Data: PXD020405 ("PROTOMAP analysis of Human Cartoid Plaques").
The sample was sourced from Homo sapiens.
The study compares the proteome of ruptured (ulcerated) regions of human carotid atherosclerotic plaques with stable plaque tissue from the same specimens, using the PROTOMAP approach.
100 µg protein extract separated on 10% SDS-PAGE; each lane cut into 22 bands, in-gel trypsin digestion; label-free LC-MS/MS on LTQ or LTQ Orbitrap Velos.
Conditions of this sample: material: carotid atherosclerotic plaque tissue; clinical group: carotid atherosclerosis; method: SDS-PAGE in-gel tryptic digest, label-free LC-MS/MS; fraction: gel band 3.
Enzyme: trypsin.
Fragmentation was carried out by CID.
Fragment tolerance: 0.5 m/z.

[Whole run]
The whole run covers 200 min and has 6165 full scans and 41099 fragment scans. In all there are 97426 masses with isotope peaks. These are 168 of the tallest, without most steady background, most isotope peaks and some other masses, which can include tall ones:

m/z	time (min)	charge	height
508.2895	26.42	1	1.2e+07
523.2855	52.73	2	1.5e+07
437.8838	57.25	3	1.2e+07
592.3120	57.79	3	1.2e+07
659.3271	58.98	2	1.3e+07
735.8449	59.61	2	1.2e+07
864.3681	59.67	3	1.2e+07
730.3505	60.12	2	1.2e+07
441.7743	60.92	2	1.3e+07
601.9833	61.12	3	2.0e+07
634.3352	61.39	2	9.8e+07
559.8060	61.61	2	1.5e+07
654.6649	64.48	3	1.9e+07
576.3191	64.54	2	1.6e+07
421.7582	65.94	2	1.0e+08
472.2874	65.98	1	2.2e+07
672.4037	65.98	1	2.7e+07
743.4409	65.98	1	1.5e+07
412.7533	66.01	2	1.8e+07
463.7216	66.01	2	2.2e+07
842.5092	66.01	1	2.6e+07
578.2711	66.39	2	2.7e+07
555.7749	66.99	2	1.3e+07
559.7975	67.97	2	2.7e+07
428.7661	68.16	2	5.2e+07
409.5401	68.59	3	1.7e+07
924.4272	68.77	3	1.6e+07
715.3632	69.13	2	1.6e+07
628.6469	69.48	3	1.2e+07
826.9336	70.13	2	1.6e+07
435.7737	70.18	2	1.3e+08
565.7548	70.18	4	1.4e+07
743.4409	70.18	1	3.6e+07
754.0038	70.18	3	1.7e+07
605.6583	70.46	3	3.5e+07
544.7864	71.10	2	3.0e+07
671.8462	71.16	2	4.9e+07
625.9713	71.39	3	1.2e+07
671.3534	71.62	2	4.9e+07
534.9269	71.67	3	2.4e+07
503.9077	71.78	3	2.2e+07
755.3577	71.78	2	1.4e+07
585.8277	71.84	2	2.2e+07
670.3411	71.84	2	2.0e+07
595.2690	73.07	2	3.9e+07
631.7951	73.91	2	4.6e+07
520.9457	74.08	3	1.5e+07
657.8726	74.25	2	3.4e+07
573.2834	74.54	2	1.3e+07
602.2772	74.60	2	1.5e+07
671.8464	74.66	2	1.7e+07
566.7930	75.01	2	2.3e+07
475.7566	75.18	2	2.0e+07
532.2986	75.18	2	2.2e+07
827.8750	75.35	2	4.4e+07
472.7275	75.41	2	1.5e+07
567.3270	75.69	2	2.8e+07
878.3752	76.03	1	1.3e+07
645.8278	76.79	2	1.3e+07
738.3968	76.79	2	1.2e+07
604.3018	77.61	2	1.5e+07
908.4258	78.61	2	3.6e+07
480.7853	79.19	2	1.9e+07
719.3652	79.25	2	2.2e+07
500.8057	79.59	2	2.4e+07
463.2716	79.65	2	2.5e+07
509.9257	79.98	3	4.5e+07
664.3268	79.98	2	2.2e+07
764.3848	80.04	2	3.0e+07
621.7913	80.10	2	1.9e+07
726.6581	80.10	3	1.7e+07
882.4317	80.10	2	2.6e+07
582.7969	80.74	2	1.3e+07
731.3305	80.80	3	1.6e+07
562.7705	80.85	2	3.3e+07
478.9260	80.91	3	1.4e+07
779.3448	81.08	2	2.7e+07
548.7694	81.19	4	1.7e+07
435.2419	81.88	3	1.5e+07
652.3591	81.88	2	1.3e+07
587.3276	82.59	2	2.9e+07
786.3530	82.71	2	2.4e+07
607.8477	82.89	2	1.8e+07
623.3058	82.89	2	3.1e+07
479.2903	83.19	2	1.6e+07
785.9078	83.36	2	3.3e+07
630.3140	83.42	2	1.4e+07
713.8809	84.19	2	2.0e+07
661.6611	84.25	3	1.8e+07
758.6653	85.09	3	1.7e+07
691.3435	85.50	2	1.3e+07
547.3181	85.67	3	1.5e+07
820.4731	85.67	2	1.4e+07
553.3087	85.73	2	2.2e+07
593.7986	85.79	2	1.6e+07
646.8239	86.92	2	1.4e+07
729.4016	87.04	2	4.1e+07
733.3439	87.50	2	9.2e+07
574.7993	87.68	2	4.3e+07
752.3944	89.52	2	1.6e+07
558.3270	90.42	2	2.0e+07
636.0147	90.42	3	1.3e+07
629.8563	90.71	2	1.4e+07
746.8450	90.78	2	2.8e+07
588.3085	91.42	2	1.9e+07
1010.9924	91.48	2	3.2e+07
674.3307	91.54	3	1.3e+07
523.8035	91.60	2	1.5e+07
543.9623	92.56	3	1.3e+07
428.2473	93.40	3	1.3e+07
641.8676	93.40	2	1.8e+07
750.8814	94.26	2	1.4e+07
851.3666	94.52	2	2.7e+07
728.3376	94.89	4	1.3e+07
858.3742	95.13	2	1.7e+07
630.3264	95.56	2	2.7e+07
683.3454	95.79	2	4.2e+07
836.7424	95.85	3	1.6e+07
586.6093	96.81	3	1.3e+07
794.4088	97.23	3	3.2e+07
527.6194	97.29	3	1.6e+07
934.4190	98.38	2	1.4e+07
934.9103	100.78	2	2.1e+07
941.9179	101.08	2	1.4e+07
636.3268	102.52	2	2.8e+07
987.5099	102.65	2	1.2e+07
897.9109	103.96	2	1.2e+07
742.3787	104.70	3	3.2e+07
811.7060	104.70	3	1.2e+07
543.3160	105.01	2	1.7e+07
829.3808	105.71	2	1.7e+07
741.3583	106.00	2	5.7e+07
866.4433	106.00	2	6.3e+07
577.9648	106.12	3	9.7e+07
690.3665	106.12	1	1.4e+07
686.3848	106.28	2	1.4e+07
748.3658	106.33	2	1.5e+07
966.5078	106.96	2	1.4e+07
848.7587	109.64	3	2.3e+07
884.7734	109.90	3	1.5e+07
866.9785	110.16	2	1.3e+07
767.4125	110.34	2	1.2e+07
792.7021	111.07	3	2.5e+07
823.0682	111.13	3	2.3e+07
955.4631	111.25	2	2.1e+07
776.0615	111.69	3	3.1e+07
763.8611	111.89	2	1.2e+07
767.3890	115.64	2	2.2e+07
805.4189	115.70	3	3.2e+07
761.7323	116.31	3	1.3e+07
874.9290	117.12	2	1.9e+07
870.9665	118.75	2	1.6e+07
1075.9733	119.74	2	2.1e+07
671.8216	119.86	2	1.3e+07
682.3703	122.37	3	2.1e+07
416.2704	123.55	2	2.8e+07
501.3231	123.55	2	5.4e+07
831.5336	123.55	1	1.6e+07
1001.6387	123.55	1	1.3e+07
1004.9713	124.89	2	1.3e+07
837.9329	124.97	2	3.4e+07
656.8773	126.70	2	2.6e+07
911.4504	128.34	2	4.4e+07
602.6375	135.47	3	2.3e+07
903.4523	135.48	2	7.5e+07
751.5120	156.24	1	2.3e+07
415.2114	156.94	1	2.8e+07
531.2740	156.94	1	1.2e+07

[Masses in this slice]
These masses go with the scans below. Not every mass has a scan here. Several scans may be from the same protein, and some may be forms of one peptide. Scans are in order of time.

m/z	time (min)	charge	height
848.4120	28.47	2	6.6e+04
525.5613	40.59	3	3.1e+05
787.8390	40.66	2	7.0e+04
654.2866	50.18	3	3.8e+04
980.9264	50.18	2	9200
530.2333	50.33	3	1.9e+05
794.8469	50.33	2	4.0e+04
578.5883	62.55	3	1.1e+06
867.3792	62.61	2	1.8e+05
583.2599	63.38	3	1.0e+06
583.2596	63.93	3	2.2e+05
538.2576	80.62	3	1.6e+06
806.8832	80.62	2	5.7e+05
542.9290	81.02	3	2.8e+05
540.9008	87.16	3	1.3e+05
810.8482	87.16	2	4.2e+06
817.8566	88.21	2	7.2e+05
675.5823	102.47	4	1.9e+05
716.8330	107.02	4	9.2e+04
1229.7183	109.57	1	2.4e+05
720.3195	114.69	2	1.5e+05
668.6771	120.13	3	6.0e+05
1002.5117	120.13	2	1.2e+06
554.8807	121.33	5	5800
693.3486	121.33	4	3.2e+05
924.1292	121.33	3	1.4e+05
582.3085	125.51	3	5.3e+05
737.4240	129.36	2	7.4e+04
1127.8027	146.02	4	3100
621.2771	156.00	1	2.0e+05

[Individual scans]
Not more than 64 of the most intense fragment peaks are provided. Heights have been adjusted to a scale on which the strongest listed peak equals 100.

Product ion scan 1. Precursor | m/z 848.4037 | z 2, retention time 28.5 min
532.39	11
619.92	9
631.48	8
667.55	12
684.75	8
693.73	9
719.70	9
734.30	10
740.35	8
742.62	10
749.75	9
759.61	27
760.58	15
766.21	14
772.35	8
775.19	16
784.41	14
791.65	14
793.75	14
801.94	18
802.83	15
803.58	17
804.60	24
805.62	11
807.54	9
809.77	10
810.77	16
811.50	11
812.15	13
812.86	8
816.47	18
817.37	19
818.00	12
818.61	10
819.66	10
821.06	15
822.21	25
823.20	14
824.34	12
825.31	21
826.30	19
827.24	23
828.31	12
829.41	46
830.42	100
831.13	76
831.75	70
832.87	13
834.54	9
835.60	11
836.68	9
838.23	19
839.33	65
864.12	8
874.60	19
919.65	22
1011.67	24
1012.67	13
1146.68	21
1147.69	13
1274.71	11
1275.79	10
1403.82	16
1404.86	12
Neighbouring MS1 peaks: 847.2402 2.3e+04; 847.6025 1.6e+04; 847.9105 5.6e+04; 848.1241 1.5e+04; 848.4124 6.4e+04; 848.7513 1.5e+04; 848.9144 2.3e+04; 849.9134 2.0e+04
Matched peaks:
532.39	y4
631.48	y5
759.61	y6
874.60	y7
1011.67	y8
667.55	b6-H2O
804.60	b7-H2O
1146.68	b10-H2O
1274.71	b11-H2O
1403.82	b12-H2O
839.33	p-H2O++
760.58	y6 M+1
805.62	b7-H2O M+1
1012.67	y8 M+1
1275.79	b11-H2O M+1
1404.86	b12-H2O M+1
Top candidate: QAQEN[Deamidated]LHDQVQEQK (confidence 60%); or QAQ[Deamidated]ENLHDQVQEQK (confidence 35%)
Too few site-determining ions to place the modification firmly.
From: Early endosome antigen 1 (EEA1, Q15075)

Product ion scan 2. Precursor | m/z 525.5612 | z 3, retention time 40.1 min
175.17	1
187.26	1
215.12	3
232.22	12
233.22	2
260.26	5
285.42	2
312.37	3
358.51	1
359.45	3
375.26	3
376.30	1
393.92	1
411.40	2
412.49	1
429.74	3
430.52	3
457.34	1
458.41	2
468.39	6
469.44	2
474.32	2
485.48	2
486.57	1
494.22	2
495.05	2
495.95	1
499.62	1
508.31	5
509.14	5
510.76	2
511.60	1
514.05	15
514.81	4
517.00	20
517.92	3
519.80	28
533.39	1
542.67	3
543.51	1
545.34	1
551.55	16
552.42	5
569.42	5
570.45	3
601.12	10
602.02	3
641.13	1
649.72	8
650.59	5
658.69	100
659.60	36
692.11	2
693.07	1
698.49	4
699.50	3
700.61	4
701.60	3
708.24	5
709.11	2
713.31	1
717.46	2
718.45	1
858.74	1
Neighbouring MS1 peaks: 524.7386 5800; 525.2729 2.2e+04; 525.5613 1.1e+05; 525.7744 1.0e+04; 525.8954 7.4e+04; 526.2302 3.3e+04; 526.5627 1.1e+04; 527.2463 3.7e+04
Matched peaks:
312.37	y2
468.39	y4
569.42	y5
698.49	y6
551.55	y9++
601.12	y10++
658.69	y11++
260.26	b2
375.26	b3
717.46	b6
232.22	a2
649.72	y11-H2O++ or y11-NH3++
519.80	p-H2O+++
469.44	y4 M+1
718.45	b6 M+1
Top candidate: C[Carbamidomethyl]VDVNEC[Carbamidomethyl]ETGVHR (confidence 99%)
From: Fibulin-2 (FBLN2, P98095)

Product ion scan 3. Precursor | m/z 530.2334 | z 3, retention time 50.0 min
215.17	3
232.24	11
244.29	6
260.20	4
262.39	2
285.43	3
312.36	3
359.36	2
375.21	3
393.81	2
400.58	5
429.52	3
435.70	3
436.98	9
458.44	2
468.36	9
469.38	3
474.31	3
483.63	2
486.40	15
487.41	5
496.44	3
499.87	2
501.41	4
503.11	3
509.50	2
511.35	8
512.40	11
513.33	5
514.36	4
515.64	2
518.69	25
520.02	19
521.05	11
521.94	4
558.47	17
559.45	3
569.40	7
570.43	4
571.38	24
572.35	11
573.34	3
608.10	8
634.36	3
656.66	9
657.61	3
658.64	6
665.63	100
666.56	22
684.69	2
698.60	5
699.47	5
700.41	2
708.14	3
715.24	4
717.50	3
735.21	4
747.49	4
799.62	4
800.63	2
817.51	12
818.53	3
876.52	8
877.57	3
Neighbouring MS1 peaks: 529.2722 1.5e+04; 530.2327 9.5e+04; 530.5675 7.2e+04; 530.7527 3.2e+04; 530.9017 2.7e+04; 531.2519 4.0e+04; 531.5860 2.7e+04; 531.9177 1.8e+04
Relative to scan 2, the neutral mass is about 14.02 Da heavier. The peaks in common include that scan's b2, b3, b6, y2, y4 and y5. Moved by the same mass, divided by the ion's charge: that scan's y9++ to 558.47, y11++ to 665.63.
Matched peaks:
312.36	y2
468.36	y4
569.40	y5
436.98	y7++
558.47	y9++
665.63	y11++
260.20	b2
375.21	b3
474.31	b4
717.50	b6
571.38	b5-NH3
232.24	a2
469.38	y4 M+1
572.35	b5-NH3 M+1
Top candidate: C[Carbamidomethyl]VDVNEC[Propionamide]ETGVHR (confidence 75%)
From: Fibulin-2 (FBLN2, P98095), if the peptide is right

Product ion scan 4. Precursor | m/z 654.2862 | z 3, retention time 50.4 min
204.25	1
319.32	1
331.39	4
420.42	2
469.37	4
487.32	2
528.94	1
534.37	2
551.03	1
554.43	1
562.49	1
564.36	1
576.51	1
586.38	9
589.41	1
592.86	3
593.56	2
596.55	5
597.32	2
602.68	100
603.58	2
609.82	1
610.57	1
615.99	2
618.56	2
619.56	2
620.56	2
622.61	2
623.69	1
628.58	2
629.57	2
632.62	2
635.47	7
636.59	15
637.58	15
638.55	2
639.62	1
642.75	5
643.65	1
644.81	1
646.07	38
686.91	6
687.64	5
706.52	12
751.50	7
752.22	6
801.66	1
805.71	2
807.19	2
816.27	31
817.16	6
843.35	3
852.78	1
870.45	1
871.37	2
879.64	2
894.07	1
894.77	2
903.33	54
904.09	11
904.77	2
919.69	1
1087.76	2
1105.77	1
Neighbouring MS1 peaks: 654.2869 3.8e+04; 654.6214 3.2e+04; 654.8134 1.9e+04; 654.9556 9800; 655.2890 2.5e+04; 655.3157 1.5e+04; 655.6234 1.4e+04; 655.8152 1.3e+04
Matched peaks:
592.86	y11++
636.59	y12++
686.91	y13++
751.50	y14++
903.33	y16++
602.68	y16+++
635.47	y17+++
331.39	b3
816.27	y15++ or b8-H2O
Top candidate: GVC[Propionamide]EETSGAYEKTDTDGK (confidence 90%)
From: Protein AMBP (AMBP, P02760)

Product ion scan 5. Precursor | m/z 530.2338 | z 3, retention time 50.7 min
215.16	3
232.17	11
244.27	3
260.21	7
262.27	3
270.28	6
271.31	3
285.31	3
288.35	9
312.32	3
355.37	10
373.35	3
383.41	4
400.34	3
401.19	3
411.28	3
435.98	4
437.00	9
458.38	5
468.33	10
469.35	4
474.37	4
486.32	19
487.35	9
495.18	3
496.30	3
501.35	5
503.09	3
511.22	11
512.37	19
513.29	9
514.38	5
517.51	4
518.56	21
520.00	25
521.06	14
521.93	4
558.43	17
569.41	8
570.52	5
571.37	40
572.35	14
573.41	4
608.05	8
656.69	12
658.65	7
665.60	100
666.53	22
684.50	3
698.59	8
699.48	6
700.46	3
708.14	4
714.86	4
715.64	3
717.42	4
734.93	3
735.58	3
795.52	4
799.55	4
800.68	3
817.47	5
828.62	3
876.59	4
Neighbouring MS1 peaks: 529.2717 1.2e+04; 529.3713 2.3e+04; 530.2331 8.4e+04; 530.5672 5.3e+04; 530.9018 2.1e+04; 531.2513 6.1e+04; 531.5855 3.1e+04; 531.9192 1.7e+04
Against scan 2, the neutral mass is about 14.02 Da heavier. Shared peaks include that scan's b2, b6, y2, y4 and y5. Moved by the same mass, divided by the ion's charge: that scan's y9++ to 558.43, y10++ to 608.05, y11++ to 665.60.
Matched peaks:
312.32	y2
411.28	y3
468.33	y4
569.41	y5
437.00	y7++
501.35	y8++
558.43	y9++
608.05	y10++
665.60	y11++
714.86	y12++
260.21	b2
474.37	b4
717.42	b6
571.37	b5-NH3
232.17	a2
469.35	y4 M+1
572.35	b5-NH3 M+1
Top candidate: C[Carbamidomethyl]VDVNEC[Carbamidomethyl]E[Methyl]TGVHR (confidence 85%); or C[Carbamidomethyl]VDVNE[Methyl]C[Carbamidomethyl]ETGVHR (confidence 5%)
Too few site-determining ions to place the modification firmly.
From: Fibulin-2 (FBLN2, P98095)

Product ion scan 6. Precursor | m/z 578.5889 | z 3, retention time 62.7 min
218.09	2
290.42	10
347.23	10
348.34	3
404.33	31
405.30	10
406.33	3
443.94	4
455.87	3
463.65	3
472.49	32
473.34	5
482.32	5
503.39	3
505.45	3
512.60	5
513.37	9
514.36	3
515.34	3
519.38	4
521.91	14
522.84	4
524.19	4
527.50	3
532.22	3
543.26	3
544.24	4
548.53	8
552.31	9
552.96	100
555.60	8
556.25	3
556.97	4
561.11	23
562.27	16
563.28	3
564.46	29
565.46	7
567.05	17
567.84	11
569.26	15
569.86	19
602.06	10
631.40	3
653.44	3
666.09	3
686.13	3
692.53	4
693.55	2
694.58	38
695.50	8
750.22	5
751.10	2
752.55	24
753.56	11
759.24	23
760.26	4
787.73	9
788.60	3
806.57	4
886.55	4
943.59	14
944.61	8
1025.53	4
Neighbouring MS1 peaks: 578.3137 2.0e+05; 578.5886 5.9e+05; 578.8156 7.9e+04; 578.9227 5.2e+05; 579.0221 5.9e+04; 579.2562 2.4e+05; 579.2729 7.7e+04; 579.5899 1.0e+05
Matched peaks:
482.32	y4
290.42	y5++
692.53	y6
806.57	y7
943.59	y8
472.49	y8++
552.31	y9++
602.06	y10++
666.09	y11++
694.58	y12++
759.24	y13++
787.73	y14++
218.09	b2
347.23	b3
532.22	b5
631.40	b6
521.91	b9++
569.26	b10-H2O++
693.55	y6 M+1
944.61	y8 M+1
Top candidate: C[Carbamidomethyl]GEGQVC[Carbamidomethyl]HNLPGSYR (confidence 99%)
From: Fibulin-2 (FBLN2, P98095)

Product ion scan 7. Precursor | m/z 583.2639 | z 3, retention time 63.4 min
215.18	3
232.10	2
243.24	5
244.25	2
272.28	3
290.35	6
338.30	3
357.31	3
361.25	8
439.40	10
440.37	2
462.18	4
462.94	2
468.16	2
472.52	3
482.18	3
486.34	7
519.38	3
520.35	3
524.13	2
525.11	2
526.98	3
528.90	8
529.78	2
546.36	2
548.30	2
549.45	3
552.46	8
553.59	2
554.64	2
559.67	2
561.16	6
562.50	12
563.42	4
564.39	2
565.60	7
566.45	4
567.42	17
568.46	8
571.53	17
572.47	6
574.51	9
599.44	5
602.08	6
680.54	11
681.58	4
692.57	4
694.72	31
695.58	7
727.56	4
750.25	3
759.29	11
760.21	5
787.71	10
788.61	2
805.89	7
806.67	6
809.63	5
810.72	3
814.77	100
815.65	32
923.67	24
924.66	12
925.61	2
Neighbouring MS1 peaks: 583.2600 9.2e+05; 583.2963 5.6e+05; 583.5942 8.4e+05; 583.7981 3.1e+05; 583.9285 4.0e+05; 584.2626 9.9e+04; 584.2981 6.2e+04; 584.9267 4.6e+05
Matched peaks:
338.30	y2
482.18	y4
552.46	y9++
694.72	y12++
759.29	y13++
232.10	b2
361.25	b3
528.90	b9++
787.71	y14++ or b14++
Top candidate: C[Propionamide]GEGQVC[Carbamidomethyl]HNLPGSYR (confidence 40%)
From: Fibulin-2 (FBLN2, P98095), if the peptide is right

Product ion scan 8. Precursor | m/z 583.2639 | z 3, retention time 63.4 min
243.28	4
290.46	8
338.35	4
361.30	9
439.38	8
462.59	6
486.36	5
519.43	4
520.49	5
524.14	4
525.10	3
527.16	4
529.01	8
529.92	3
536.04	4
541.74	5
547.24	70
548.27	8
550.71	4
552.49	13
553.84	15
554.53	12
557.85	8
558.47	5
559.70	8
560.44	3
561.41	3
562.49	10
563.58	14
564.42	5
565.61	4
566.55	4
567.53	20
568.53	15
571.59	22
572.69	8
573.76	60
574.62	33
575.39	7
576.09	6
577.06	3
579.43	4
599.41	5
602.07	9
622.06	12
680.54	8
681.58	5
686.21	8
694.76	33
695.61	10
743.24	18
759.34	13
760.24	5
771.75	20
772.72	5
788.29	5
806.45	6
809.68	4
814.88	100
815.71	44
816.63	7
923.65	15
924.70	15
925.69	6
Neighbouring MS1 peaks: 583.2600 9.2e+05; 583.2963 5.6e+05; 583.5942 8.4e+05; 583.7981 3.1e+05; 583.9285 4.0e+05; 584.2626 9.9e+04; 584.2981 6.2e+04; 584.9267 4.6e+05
Matched peaks: none made
Top candidate: not identified

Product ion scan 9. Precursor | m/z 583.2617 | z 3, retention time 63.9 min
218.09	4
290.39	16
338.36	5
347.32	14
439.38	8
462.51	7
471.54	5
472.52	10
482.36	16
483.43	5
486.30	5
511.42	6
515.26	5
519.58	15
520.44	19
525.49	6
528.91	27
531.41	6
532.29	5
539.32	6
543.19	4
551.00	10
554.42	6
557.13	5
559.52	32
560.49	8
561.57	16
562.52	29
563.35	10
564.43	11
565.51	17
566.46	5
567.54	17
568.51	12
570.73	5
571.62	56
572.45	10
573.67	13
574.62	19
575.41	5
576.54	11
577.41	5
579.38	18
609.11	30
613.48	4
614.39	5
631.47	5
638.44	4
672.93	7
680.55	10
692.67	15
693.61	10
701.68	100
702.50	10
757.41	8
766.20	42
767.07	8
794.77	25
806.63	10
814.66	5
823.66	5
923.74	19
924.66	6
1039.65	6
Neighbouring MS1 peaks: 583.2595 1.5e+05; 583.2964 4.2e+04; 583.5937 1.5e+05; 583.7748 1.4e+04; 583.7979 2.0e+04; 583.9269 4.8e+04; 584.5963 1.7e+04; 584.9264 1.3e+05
Compared with scan 6, this peptide measures about 14.02 Da heavier. Shared peaks include scan 6's b2, b3, b6, y4, y5++, y7 and y8++. Shifted by that mass, divided by the ion's charge: scan 6's b9++ to 528.91, y9++ to 559.52, y10++ to 609.11, y11++ to 672.93, y12++ to 701.68.
Matched peaks:
338.36	y2
482.36	y4
579.38	y5
290.39	y5++
806.63	y7
472.52	y8++
559.52	y9++
609.11	y10++
672.93	y11++
701.68	y12++
766.20	y13++
794.77	y14++
218.09	b2
347.32	b3
631.47	b6
528.91	b9++
515.26	b5-NH3
614.39	b6-NH3
576.54	b10-H2O++
692.67	y6 or y12-H2O++
483.43	y4 M+1
Top candidate: C[Carbamidomethyl]GEGQVC[Propionamide]HNLPGSYR (confidence 90%)
From: Fibulin-2 (FBLN2, P98095)

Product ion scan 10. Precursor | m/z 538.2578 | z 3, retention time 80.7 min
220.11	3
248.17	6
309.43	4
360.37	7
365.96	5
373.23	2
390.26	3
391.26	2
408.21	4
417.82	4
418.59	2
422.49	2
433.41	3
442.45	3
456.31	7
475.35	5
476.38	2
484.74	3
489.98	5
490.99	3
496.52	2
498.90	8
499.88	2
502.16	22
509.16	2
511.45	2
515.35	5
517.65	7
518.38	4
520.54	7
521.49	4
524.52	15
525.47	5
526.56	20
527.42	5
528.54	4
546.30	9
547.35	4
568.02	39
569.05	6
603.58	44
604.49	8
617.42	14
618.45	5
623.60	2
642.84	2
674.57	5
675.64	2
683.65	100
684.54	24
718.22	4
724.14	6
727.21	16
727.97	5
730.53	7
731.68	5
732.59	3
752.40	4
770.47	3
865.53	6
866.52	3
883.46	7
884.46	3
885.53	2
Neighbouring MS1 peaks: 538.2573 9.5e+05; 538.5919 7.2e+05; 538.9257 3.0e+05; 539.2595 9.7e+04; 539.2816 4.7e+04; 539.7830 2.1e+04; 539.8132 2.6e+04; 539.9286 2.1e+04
Matched peaks:
360.37	y3
475.35	y4
546.30	y5
617.42	y6
730.53	y7
422.49	y8++
524.52	y10++
568.02	y11++
603.58	y12++
683.65	y13++
727.21	y14++
248.17	b2
408.21	b3
883.46	b8
498.90	b9++
476.38	y4 M+1
547.35	y5 M+1
884.46	b8 M+1
Top candidate: C[Carbamidomethyl]SC[Carbamidomethyl]ASGFLLAADGKR (confidence 99%)
From: Fibulin-2 (FBLN2, P98095)

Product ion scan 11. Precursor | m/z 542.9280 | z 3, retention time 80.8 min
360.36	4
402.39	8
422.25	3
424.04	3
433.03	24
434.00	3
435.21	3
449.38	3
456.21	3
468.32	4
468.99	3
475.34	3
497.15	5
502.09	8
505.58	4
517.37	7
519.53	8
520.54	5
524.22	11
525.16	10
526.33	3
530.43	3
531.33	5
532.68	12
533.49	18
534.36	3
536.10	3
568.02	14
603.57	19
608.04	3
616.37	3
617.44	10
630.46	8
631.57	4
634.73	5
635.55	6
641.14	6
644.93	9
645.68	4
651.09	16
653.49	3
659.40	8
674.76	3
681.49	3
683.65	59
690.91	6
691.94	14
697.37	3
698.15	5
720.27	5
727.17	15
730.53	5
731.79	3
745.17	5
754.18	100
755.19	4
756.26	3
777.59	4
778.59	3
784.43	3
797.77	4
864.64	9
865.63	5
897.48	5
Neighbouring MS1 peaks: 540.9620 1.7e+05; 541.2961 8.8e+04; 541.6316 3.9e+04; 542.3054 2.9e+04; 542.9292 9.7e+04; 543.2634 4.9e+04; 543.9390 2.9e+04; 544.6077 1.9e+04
Compared with scan 10, this peptide measures about 14.01 Da heavier. The peaks in common include that scan's y3, y4, y6, y7, y10++, y12++ and y13++. Shifted by that mass: scan 10's b8 to 897.48.
Matched peaks:
360.36	y3
475.34	y4
617.44	y6
730.53	y7
524.22	y10++
603.57	y12++
683.65	y13++
897.48	b8
568.02	y11++ or b11-H2O++
727.17	y14++ or b14++
Top candidate: C[Propionamide]SC[Carbamidomethyl]ASGFLLAADGKR (confidence 75%)
From: Fibulin-2 (FBLN2, P98095), if the peptide is right

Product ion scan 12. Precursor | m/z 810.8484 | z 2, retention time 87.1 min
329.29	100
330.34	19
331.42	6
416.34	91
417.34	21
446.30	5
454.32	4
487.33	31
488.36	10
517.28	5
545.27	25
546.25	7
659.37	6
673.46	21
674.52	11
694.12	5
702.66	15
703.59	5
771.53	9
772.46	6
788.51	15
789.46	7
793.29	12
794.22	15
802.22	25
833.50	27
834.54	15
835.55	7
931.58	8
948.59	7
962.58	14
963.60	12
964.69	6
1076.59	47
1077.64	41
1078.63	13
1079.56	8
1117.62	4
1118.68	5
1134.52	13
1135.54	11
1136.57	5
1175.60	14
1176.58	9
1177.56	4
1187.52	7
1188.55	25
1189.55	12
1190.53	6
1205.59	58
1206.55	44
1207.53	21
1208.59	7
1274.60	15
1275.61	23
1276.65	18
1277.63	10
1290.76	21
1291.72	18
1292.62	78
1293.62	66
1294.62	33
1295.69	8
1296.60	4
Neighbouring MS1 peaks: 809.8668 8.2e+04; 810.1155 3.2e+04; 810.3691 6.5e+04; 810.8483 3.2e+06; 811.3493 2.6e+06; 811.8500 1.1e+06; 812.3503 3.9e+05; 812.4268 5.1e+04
Matched peaks:
329.29	y3
416.34	y4
487.33	y5
673.46	y6
833.50	y7
962.58	y8
1076.59	y9
1175.60	y10
1290.76	y11
702.66	y12++
446.30	b4
545.27	b5
659.37	b6
788.51	b7
948.59	b8
1134.52	b9
1205.59	b10
1292.62	b11
931.58	b8-NH3
1117.62	b9-NH3
1187.52	b10-H2O
1188.55	b10-NH3
1274.60	b11-H2O
1275.61	b11-NH3
517.28	a5
802.22	p-H2O++
488.36	y5 M+1
546.25	b5 M+1
674.52	y6 M+1
789.46	b7 M+1
834.54	y7 M+1
1135.54	b9 M+1
1176.58	y10 M+1
1189.55	b10-NH3 M+1
1206.55	b10 M+1
1276.65	b11-NH3 M+1
1291.72	y11 M+1
1293.62	b11 M+1
Top candidate: GC[Carbamidomethyl]IDVNEC[Carbamidomethyl]WASPGR (confidence 99%)
From: Fibulin-2 (FBLN2, P98095)

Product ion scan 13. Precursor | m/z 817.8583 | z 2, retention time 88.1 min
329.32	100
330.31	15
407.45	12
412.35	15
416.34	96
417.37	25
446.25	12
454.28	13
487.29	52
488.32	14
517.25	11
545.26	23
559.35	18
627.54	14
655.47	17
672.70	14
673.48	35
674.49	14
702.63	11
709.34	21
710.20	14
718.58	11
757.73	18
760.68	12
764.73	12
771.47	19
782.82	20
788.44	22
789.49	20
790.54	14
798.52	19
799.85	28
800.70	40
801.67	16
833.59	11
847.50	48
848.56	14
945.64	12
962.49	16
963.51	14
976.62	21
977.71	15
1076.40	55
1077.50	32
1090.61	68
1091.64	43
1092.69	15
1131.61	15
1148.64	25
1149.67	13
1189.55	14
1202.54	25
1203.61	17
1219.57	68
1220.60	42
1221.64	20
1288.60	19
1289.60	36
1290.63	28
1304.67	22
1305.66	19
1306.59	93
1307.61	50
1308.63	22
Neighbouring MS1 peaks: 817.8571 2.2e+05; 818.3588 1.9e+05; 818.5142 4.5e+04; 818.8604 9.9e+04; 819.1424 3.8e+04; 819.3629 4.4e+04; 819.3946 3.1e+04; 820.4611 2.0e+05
Relative to scan 12, this peptide measures about 14.02 Da heavier. The peaks in common include scan 12's b4, b5, b7, y3, y4, y5 and y6. Moved by the same mass: scan 12's b8 to 962.49, b9 to 1148.64, b10 to 1219.57, b11 to 1306.59, y7 to 847.50.
Matched peaks:
329.32	y3
416.34	y4
487.29	y5
673.48	y6
847.50	y7
976.62	y8
1090.61	y9
1189.55	y10
1304.67	y11
446.25	b4
545.26	b5
788.44	b7
962.49	b8
1148.64	b9
1219.57	b10
1306.59	b11
655.47	y6-H2O
771.47	b7-NH3
1131.61	b9-NH3
1202.54	b10-NH3
1288.60	b11-H2O
1289.60	b11-NH3
517.25	a5
417.37	y4 M+1
488.32	y5 M+1
674.49	y6 M+1
848.56	y7 M+1
977.71	y8 M+1
1091.64	y9 M+1
1149.67	b9 M+1
1203.61	b10-NH3 M+1
1220.60	b10 M+1
1290.63	b11-NH3 M+1
1305.66	y11 M+1
1307.61	b11 M+1
Top candidate: GC[Carbamidomethyl]IDVNEC[Propionamide]WASPGR (confidence 90%)
From: Fibulin-2 (FBLN2, P98095)

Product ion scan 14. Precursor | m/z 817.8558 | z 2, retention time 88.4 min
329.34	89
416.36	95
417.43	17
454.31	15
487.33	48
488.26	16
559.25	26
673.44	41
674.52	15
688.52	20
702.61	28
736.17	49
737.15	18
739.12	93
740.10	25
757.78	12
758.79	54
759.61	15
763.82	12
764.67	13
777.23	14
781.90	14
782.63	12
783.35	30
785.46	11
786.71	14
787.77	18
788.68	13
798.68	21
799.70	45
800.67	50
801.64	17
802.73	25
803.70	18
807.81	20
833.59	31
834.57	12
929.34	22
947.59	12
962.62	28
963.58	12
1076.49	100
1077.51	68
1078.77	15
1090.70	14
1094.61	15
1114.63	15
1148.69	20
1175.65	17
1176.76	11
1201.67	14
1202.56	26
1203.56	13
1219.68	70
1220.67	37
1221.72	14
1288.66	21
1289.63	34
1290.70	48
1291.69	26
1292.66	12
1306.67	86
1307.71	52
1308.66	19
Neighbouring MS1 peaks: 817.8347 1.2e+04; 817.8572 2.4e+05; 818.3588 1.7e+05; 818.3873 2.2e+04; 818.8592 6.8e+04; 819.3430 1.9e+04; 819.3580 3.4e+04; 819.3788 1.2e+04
Same precursor as scan 13 and at about the same time. A modification may sit on another residue here, which would move the fragments between the two sites. Shared peaks include that scan's b9, b10, b11, y3, y4 and y5.
Matched peaks:
329.34	y3
416.36	y4
487.33	y5
833.59	y7
1076.49	y9
1175.65	y10
1290.70	y11
702.61	y12++
559.25	b5
1148.69	b9
1219.68	b10
1306.67	b11
785.46	b7-NH3
1201.67	b10-H2O
1202.56	b10-NH3
1288.66	b11-H2O
673.44	y6 or b6
962.62	y8 or b8
417.43	y4 M+1
488.26	y5 M+1
834.57	y7 M+1
1077.51	y9 M+1
1176.76	y10 M+1
1203.56	b10-NH3 M+1
1220.67	b10 M+1
1291.69	y11 M+1
1307.71	b11 M+1
Top candidate: GC[Propionamide]IDVNEC[Carbamidomethyl]WASPGR (confidence 70%)
From: Fibulin-2 (FBLN2, P98095), if the peptide is right

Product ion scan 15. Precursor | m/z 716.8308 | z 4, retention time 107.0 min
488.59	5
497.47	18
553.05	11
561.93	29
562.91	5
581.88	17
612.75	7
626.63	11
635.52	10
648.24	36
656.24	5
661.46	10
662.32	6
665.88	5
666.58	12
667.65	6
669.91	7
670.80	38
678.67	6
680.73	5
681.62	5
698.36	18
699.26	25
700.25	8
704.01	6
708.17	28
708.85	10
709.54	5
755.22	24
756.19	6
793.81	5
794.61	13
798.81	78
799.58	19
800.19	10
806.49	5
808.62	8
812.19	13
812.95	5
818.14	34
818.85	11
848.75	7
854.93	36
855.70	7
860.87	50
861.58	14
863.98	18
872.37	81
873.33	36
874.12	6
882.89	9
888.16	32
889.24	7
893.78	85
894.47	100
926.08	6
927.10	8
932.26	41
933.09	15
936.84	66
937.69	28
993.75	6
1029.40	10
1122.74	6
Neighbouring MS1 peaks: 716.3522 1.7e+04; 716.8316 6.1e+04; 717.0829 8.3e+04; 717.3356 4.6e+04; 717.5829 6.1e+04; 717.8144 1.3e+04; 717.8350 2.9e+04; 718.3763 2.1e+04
Matched peaks: none made
Top candidate: unassigned

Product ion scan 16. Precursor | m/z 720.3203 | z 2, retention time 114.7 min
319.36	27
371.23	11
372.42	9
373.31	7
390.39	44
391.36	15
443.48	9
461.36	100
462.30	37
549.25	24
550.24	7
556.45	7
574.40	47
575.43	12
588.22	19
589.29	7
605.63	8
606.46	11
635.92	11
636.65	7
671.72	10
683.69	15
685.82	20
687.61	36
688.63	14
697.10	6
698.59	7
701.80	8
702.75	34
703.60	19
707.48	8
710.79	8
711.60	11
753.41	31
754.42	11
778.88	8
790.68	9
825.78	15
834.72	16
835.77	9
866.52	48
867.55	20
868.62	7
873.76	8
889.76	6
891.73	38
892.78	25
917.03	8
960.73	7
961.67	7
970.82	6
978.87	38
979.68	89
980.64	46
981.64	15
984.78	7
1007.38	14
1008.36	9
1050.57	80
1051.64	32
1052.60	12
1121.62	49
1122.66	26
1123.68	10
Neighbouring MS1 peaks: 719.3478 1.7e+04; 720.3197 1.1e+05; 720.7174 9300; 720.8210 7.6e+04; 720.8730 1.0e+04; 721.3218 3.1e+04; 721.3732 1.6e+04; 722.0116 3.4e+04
Matched peaks:
319.36	y3
390.39	y4
461.36	y5
574.40	y6
687.61	y7
834.72	y8
891.73	y9
978.87	y10
605.63	y12++
549.25	b5
606.46	b6
753.41	b7
866.52	b8
979.68	b9
1050.57	b10
1121.62	b11
443.48	y5-H2O
556.45	y6-H2O
873.76	y9-H2O
960.73	y10-H2O
588.22	b6-H2O
711.60	p-H2O++
550.24	b5 M+1
575.43	y6 M+1
589.29	b6-H2O M+1
688.63	y7 M+1
754.42	b7 M+1
835.77	y8 M+1
867.55	b8 M+1
892.78	y9 M+1
980.64	b9 M+1
1051.64	b10 M+1
1122.66	b11 M+1
Top candidate: C[Pyro-carbamidomethyl]SC[Carbamidomethyl]ASGFLLAADGK (confidence 75%)
From: Fibulin-2 (FBLN2, P98095), if the peptide is right

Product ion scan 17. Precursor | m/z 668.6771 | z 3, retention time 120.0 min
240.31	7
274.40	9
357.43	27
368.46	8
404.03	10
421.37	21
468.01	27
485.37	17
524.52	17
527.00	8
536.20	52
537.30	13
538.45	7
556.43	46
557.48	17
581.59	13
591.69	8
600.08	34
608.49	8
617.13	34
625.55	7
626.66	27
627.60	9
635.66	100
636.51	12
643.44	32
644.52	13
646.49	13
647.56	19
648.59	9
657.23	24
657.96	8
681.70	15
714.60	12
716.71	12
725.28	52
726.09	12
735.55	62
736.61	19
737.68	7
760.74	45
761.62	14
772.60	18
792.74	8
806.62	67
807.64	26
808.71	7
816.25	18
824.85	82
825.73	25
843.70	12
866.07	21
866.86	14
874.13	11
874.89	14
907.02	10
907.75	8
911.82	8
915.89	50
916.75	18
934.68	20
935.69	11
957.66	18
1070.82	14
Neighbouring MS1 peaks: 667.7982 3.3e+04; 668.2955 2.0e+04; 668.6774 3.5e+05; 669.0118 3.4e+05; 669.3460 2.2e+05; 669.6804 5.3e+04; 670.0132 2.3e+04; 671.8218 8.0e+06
Matched peaks:
274.40	y2
421.37	y3
735.55	y6
368.46	y6++
806.62	y7
404.03	y7++
934.68	y8
468.01	y8++
524.52	y9++
581.59	y10++
617.13	y11++
681.70	y12++
725.28	y13++
760.74	y14++
824.85	y15++
874.13	y16++
357.43	b4
485.37	b5
556.43	b6
643.44	b7
772.60	b8
843.70	b9
957.66	b10
1070.82	b11
536.20	b11++
600.08	b12++
635.66	b13++
792.74	b16++
866.07	b17++
915.89	b18++
646.49	y5-H2O
240.31	b3-H2O
625.55	b7-H2O
527.00	b11-H2O++
626.66	b13-H2O++
557.48	b6 M+1
644.52	b7 M+1
736.61	y6 M+1
807.64	y7 M+1
935.69	y8 M+1
Top candidate: GSLVQASEANLQAAQDFVR (confidence 99%)
From: Inter-alpha-trypsin inhibitor heavy chain H1 (ITIH1, P19827)

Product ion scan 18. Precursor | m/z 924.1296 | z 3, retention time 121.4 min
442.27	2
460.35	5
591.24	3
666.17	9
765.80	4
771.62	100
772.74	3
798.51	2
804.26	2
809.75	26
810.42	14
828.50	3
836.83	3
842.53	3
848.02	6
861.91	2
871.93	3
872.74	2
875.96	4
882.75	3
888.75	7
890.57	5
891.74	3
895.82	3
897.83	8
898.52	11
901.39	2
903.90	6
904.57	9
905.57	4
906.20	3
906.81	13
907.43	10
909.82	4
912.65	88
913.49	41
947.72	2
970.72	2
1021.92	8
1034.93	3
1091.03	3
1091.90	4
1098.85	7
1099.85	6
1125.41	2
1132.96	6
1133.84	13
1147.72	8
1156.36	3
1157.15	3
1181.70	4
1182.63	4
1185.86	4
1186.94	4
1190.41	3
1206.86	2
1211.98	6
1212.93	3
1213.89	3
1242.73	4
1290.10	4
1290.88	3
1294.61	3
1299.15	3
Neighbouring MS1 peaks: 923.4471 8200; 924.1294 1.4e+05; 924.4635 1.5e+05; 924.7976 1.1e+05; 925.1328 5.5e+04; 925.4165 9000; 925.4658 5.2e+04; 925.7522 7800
Matched peaks:
666.17	y11++
1213.89	y21++
809.75	y21+++
1098.85	b20++
898.52	b8-NH3
Top candidate: QTDDLRGEIAVLEATVQNNQDERR (confidence 90%)
From: Early endosome antigen 1 (EEA1, Q15075)

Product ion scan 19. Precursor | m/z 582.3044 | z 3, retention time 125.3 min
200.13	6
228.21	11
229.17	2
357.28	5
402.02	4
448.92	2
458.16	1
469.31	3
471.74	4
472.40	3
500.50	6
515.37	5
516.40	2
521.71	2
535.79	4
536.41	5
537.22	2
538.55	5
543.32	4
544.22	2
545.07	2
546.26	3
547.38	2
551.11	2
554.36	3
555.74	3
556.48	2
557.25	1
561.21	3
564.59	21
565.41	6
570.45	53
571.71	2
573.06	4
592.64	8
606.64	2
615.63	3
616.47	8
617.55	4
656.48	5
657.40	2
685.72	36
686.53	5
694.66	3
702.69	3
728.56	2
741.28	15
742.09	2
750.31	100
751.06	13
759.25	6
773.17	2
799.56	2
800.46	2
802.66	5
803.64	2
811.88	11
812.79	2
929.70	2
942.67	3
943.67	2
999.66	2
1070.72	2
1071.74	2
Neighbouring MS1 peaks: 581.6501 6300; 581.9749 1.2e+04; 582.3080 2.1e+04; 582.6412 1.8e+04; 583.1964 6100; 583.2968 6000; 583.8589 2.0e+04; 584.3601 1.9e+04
Matched peaks:
515.37	y5
616.47	y6
802.66	y7
545.07	y11++
694.66	y13++
228.21	b2
357.28	b3
543.32	b4
656.48	b5
564.59	b10++
999.66	y10-H2O
685.72	y13-H2O++
200.13	a2
516.40	y5 M+1
544.22	b4 M+1
617.55	y6 M+1
657.40	b5 M+1
803.64	y7 M+1
Top candidate: NLEWIAGGTWTPSALK with an M+1 precursor (confidence 30%); or N[Deamidated]LEWIAGGTWTPSALK (confidence 25%)
The extra dalton could be deamidation or an isotope peak.
From: Collagen alpha-2(VI) chain (COL6A2, P12110), if the peptide is right

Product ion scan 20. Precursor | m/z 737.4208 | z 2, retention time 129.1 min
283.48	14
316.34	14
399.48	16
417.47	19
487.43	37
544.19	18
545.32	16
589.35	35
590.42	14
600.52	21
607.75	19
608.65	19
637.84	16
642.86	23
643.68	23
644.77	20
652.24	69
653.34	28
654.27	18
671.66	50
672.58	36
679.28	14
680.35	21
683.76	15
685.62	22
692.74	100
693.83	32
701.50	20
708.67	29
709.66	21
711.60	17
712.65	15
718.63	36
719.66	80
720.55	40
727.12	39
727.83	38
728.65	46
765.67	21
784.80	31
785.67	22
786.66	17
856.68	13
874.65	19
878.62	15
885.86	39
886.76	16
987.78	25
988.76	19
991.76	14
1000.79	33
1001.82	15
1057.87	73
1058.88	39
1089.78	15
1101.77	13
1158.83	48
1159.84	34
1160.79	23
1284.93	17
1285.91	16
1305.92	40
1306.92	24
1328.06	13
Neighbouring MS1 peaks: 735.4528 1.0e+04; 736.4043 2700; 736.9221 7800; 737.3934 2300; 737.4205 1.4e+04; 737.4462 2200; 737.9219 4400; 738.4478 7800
Matched peaks:
487.43	y4
600.52	y5
671.66	y6
784.80	y7
885.86	y8
1000.79	y9
1057.87	y10
1158.83	y11
1305.92	y12
316.34	b3
417.47	b4
589.35	b6
874.65	b9
987.78	b10
1101.77	b11
1328.06	b13
399.48	b4-H2O
856.68	b9-H2O
728.65	p-H2O++
590.42	b6 M+1
886.76	y8 M+1
988.76	b10 M+1
1001.82	y9 M+1
1058.88	y10 M+1
1159.84	y11 M+1
1306.92	y12 M+1
Top candidate: PAFTGDTIALNIIK (confidence 99%)
From: Fibulin-2 (FBLN2, P98095)

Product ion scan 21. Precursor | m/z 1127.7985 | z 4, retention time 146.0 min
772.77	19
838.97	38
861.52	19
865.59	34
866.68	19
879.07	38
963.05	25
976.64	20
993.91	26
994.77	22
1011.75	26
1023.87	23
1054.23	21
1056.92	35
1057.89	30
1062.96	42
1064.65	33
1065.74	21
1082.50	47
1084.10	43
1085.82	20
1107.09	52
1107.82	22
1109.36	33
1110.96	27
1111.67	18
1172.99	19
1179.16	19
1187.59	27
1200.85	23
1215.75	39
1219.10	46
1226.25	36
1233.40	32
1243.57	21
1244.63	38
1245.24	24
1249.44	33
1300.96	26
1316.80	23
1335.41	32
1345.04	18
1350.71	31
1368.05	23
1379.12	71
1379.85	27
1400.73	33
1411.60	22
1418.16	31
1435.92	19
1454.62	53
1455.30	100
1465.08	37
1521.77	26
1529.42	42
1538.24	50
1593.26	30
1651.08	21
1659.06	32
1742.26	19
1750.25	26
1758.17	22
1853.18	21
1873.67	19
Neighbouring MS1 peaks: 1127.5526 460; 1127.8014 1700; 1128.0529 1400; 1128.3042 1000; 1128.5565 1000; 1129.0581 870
Matched peaks:
865.59	y7
1064.65	y9
1435.92	y12
879.07	b16++
1023.87	b19++
1593.26	b29++
1758.17	b32++ or y32-H2O++
866.68	y7 M+1
1065.74	y9 M+1
Top candidate: YQGLQQQEAKPDGLVTDSSAELQSLEQQLEEAQTENFNIK with an M+1 precursor (confidence 15%); or YQGLQQQEAKPDGLVTDSSAELQSLEQQLEEAQTEN[Deamidated]FNIK (confidence 5%); or YQGLQQQEAKPDGLVTDSSAELQ[Deamidated]SLEQQLEEAQTENFNIK (confidence 5%); or YQGLQQQEAKPDGLVTDSSAELQSLEQQLEEAQTENFN[Deamidated]IK (confidence 5%)
From: Early endosome antigen 1 (EEA1, Q15075), if the peptide is right

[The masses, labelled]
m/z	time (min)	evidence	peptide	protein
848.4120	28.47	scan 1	QAQEN[Deamidated]LHDQVQEQK (site uncertain)	EEA1
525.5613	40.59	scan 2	C[Carbamidomethyl]VDVNEC[Carbamidomethyl]ETGVHR	FBLN2
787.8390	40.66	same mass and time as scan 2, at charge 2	C[Carbamidomethyl]VDVNEC[Carbamidomethyl]ETGVHR	FBLN2
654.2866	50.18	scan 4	GVC[Propionamide]EETSGAYEKTDTDGK	AMBP
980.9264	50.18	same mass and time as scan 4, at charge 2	GVC[Propionamide]EETSGAYEKTDTDGK	AMBP
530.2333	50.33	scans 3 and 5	C[Carbamidomethyl]VDVNEC[Carbamidomethyl]E[Methyl]TGVHR (site uncertain)	FBLN2
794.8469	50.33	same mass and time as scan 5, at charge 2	C[Carbamidomethyl]VDVNEC[Carbamidomethyl]E[Methyl]TGVHR (site uncertain)	FBLN2
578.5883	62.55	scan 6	C[Carbamidomethyl]GEGQVC[Carbamidomethyl]HNLPGSYR	FBLN2
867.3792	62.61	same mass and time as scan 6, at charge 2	C[Carbamidomethyl]GEGQVC[Carbamidomethyl]HNLPGSYR	FBLN2
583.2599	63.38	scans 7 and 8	C[Propionamide]GEGQVC[Carbamidomethyl]HNLPGSYR (only a guess)	FBLN2, if the peptide is right
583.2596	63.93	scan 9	C[Carbamidomethyl]GEGQVC[Propionamide]HNLPGSYR	FBLN2
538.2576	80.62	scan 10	C[Carbamidomethyl]SC[Carbamidomethyl]ASGFLLAADGKR	FBLN2
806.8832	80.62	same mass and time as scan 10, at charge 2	C[Carbamidomethyl]SC[Carbamidomethyl]ASGFLLAADGKR	FBLN2
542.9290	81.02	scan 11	C[Propionamide]SC[Carbamidomethyl]ASGFLLAADGKR (uncertain)	FBLN2, if the peptide is right
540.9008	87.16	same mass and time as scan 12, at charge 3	GC[Carbamidomethyl]IDVNEC[Carbamidomethyl]WASPGR	FBLN2
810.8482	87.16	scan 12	GC[Carbamidomethyl]IDVNEC[Carbamidomethyl]WASPGR	FBLN2
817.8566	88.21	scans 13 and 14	GC[Carbamidomethyl]IDVNEC[Propionamide]WASPGR	FBLN2
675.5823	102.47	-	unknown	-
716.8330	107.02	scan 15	unknown	-
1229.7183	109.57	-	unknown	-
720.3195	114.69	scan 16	C[Pyro-carbamidomethyl]SC[Carbamidomethyl]ASGFLLAADGK (uncertain)	FBLN2, if the peptide is right
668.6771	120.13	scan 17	GSLVQASEANLQAAQDFVR	ITIH1
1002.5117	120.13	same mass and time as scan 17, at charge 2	GSLVQASEANLQAAQDFVR	ITIH1
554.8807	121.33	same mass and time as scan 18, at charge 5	QTDDLRGEIAVLEATVQNNQDERR	EEA1
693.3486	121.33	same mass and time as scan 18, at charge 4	QTDDLRGEIAVLEATVQNNQDERR	EEA1
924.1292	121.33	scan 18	QTDDLRGEIAVLEATVQNNQDERR	EEA1
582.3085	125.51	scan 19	NLEWIAGGTWTPSALK with an M+1 precursor (only a guess)	COL6A2, if the peptide is right
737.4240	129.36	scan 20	PAFTGDTIALNIIK	FBLN2
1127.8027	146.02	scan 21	YQGLQQQEAKPDGLVTDSSAELQSLEQQLEEAQTENFNIK with an M+1 precursor (only a guess)	EEA1, if the peptide is right
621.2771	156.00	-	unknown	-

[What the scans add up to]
- Scans 1 and 18: 2 peptides of Early endosome antigen 1 (EEA1, Q15075). These scans cover residues 593-606 and 1270-1293 of its 1411 residues. Scan 21 may belong here too.
- Scans 2, 5, 6, 9, 10, 12, 13 and 20: 5 peptides of Fibulin-2 (FBLN2, P98095). These scans cover residues 856-883, 898-911, 926-940 and 1110-1123 of its 1184 residues. Scans 3, 7, 11, 14 and 16 may belong here too.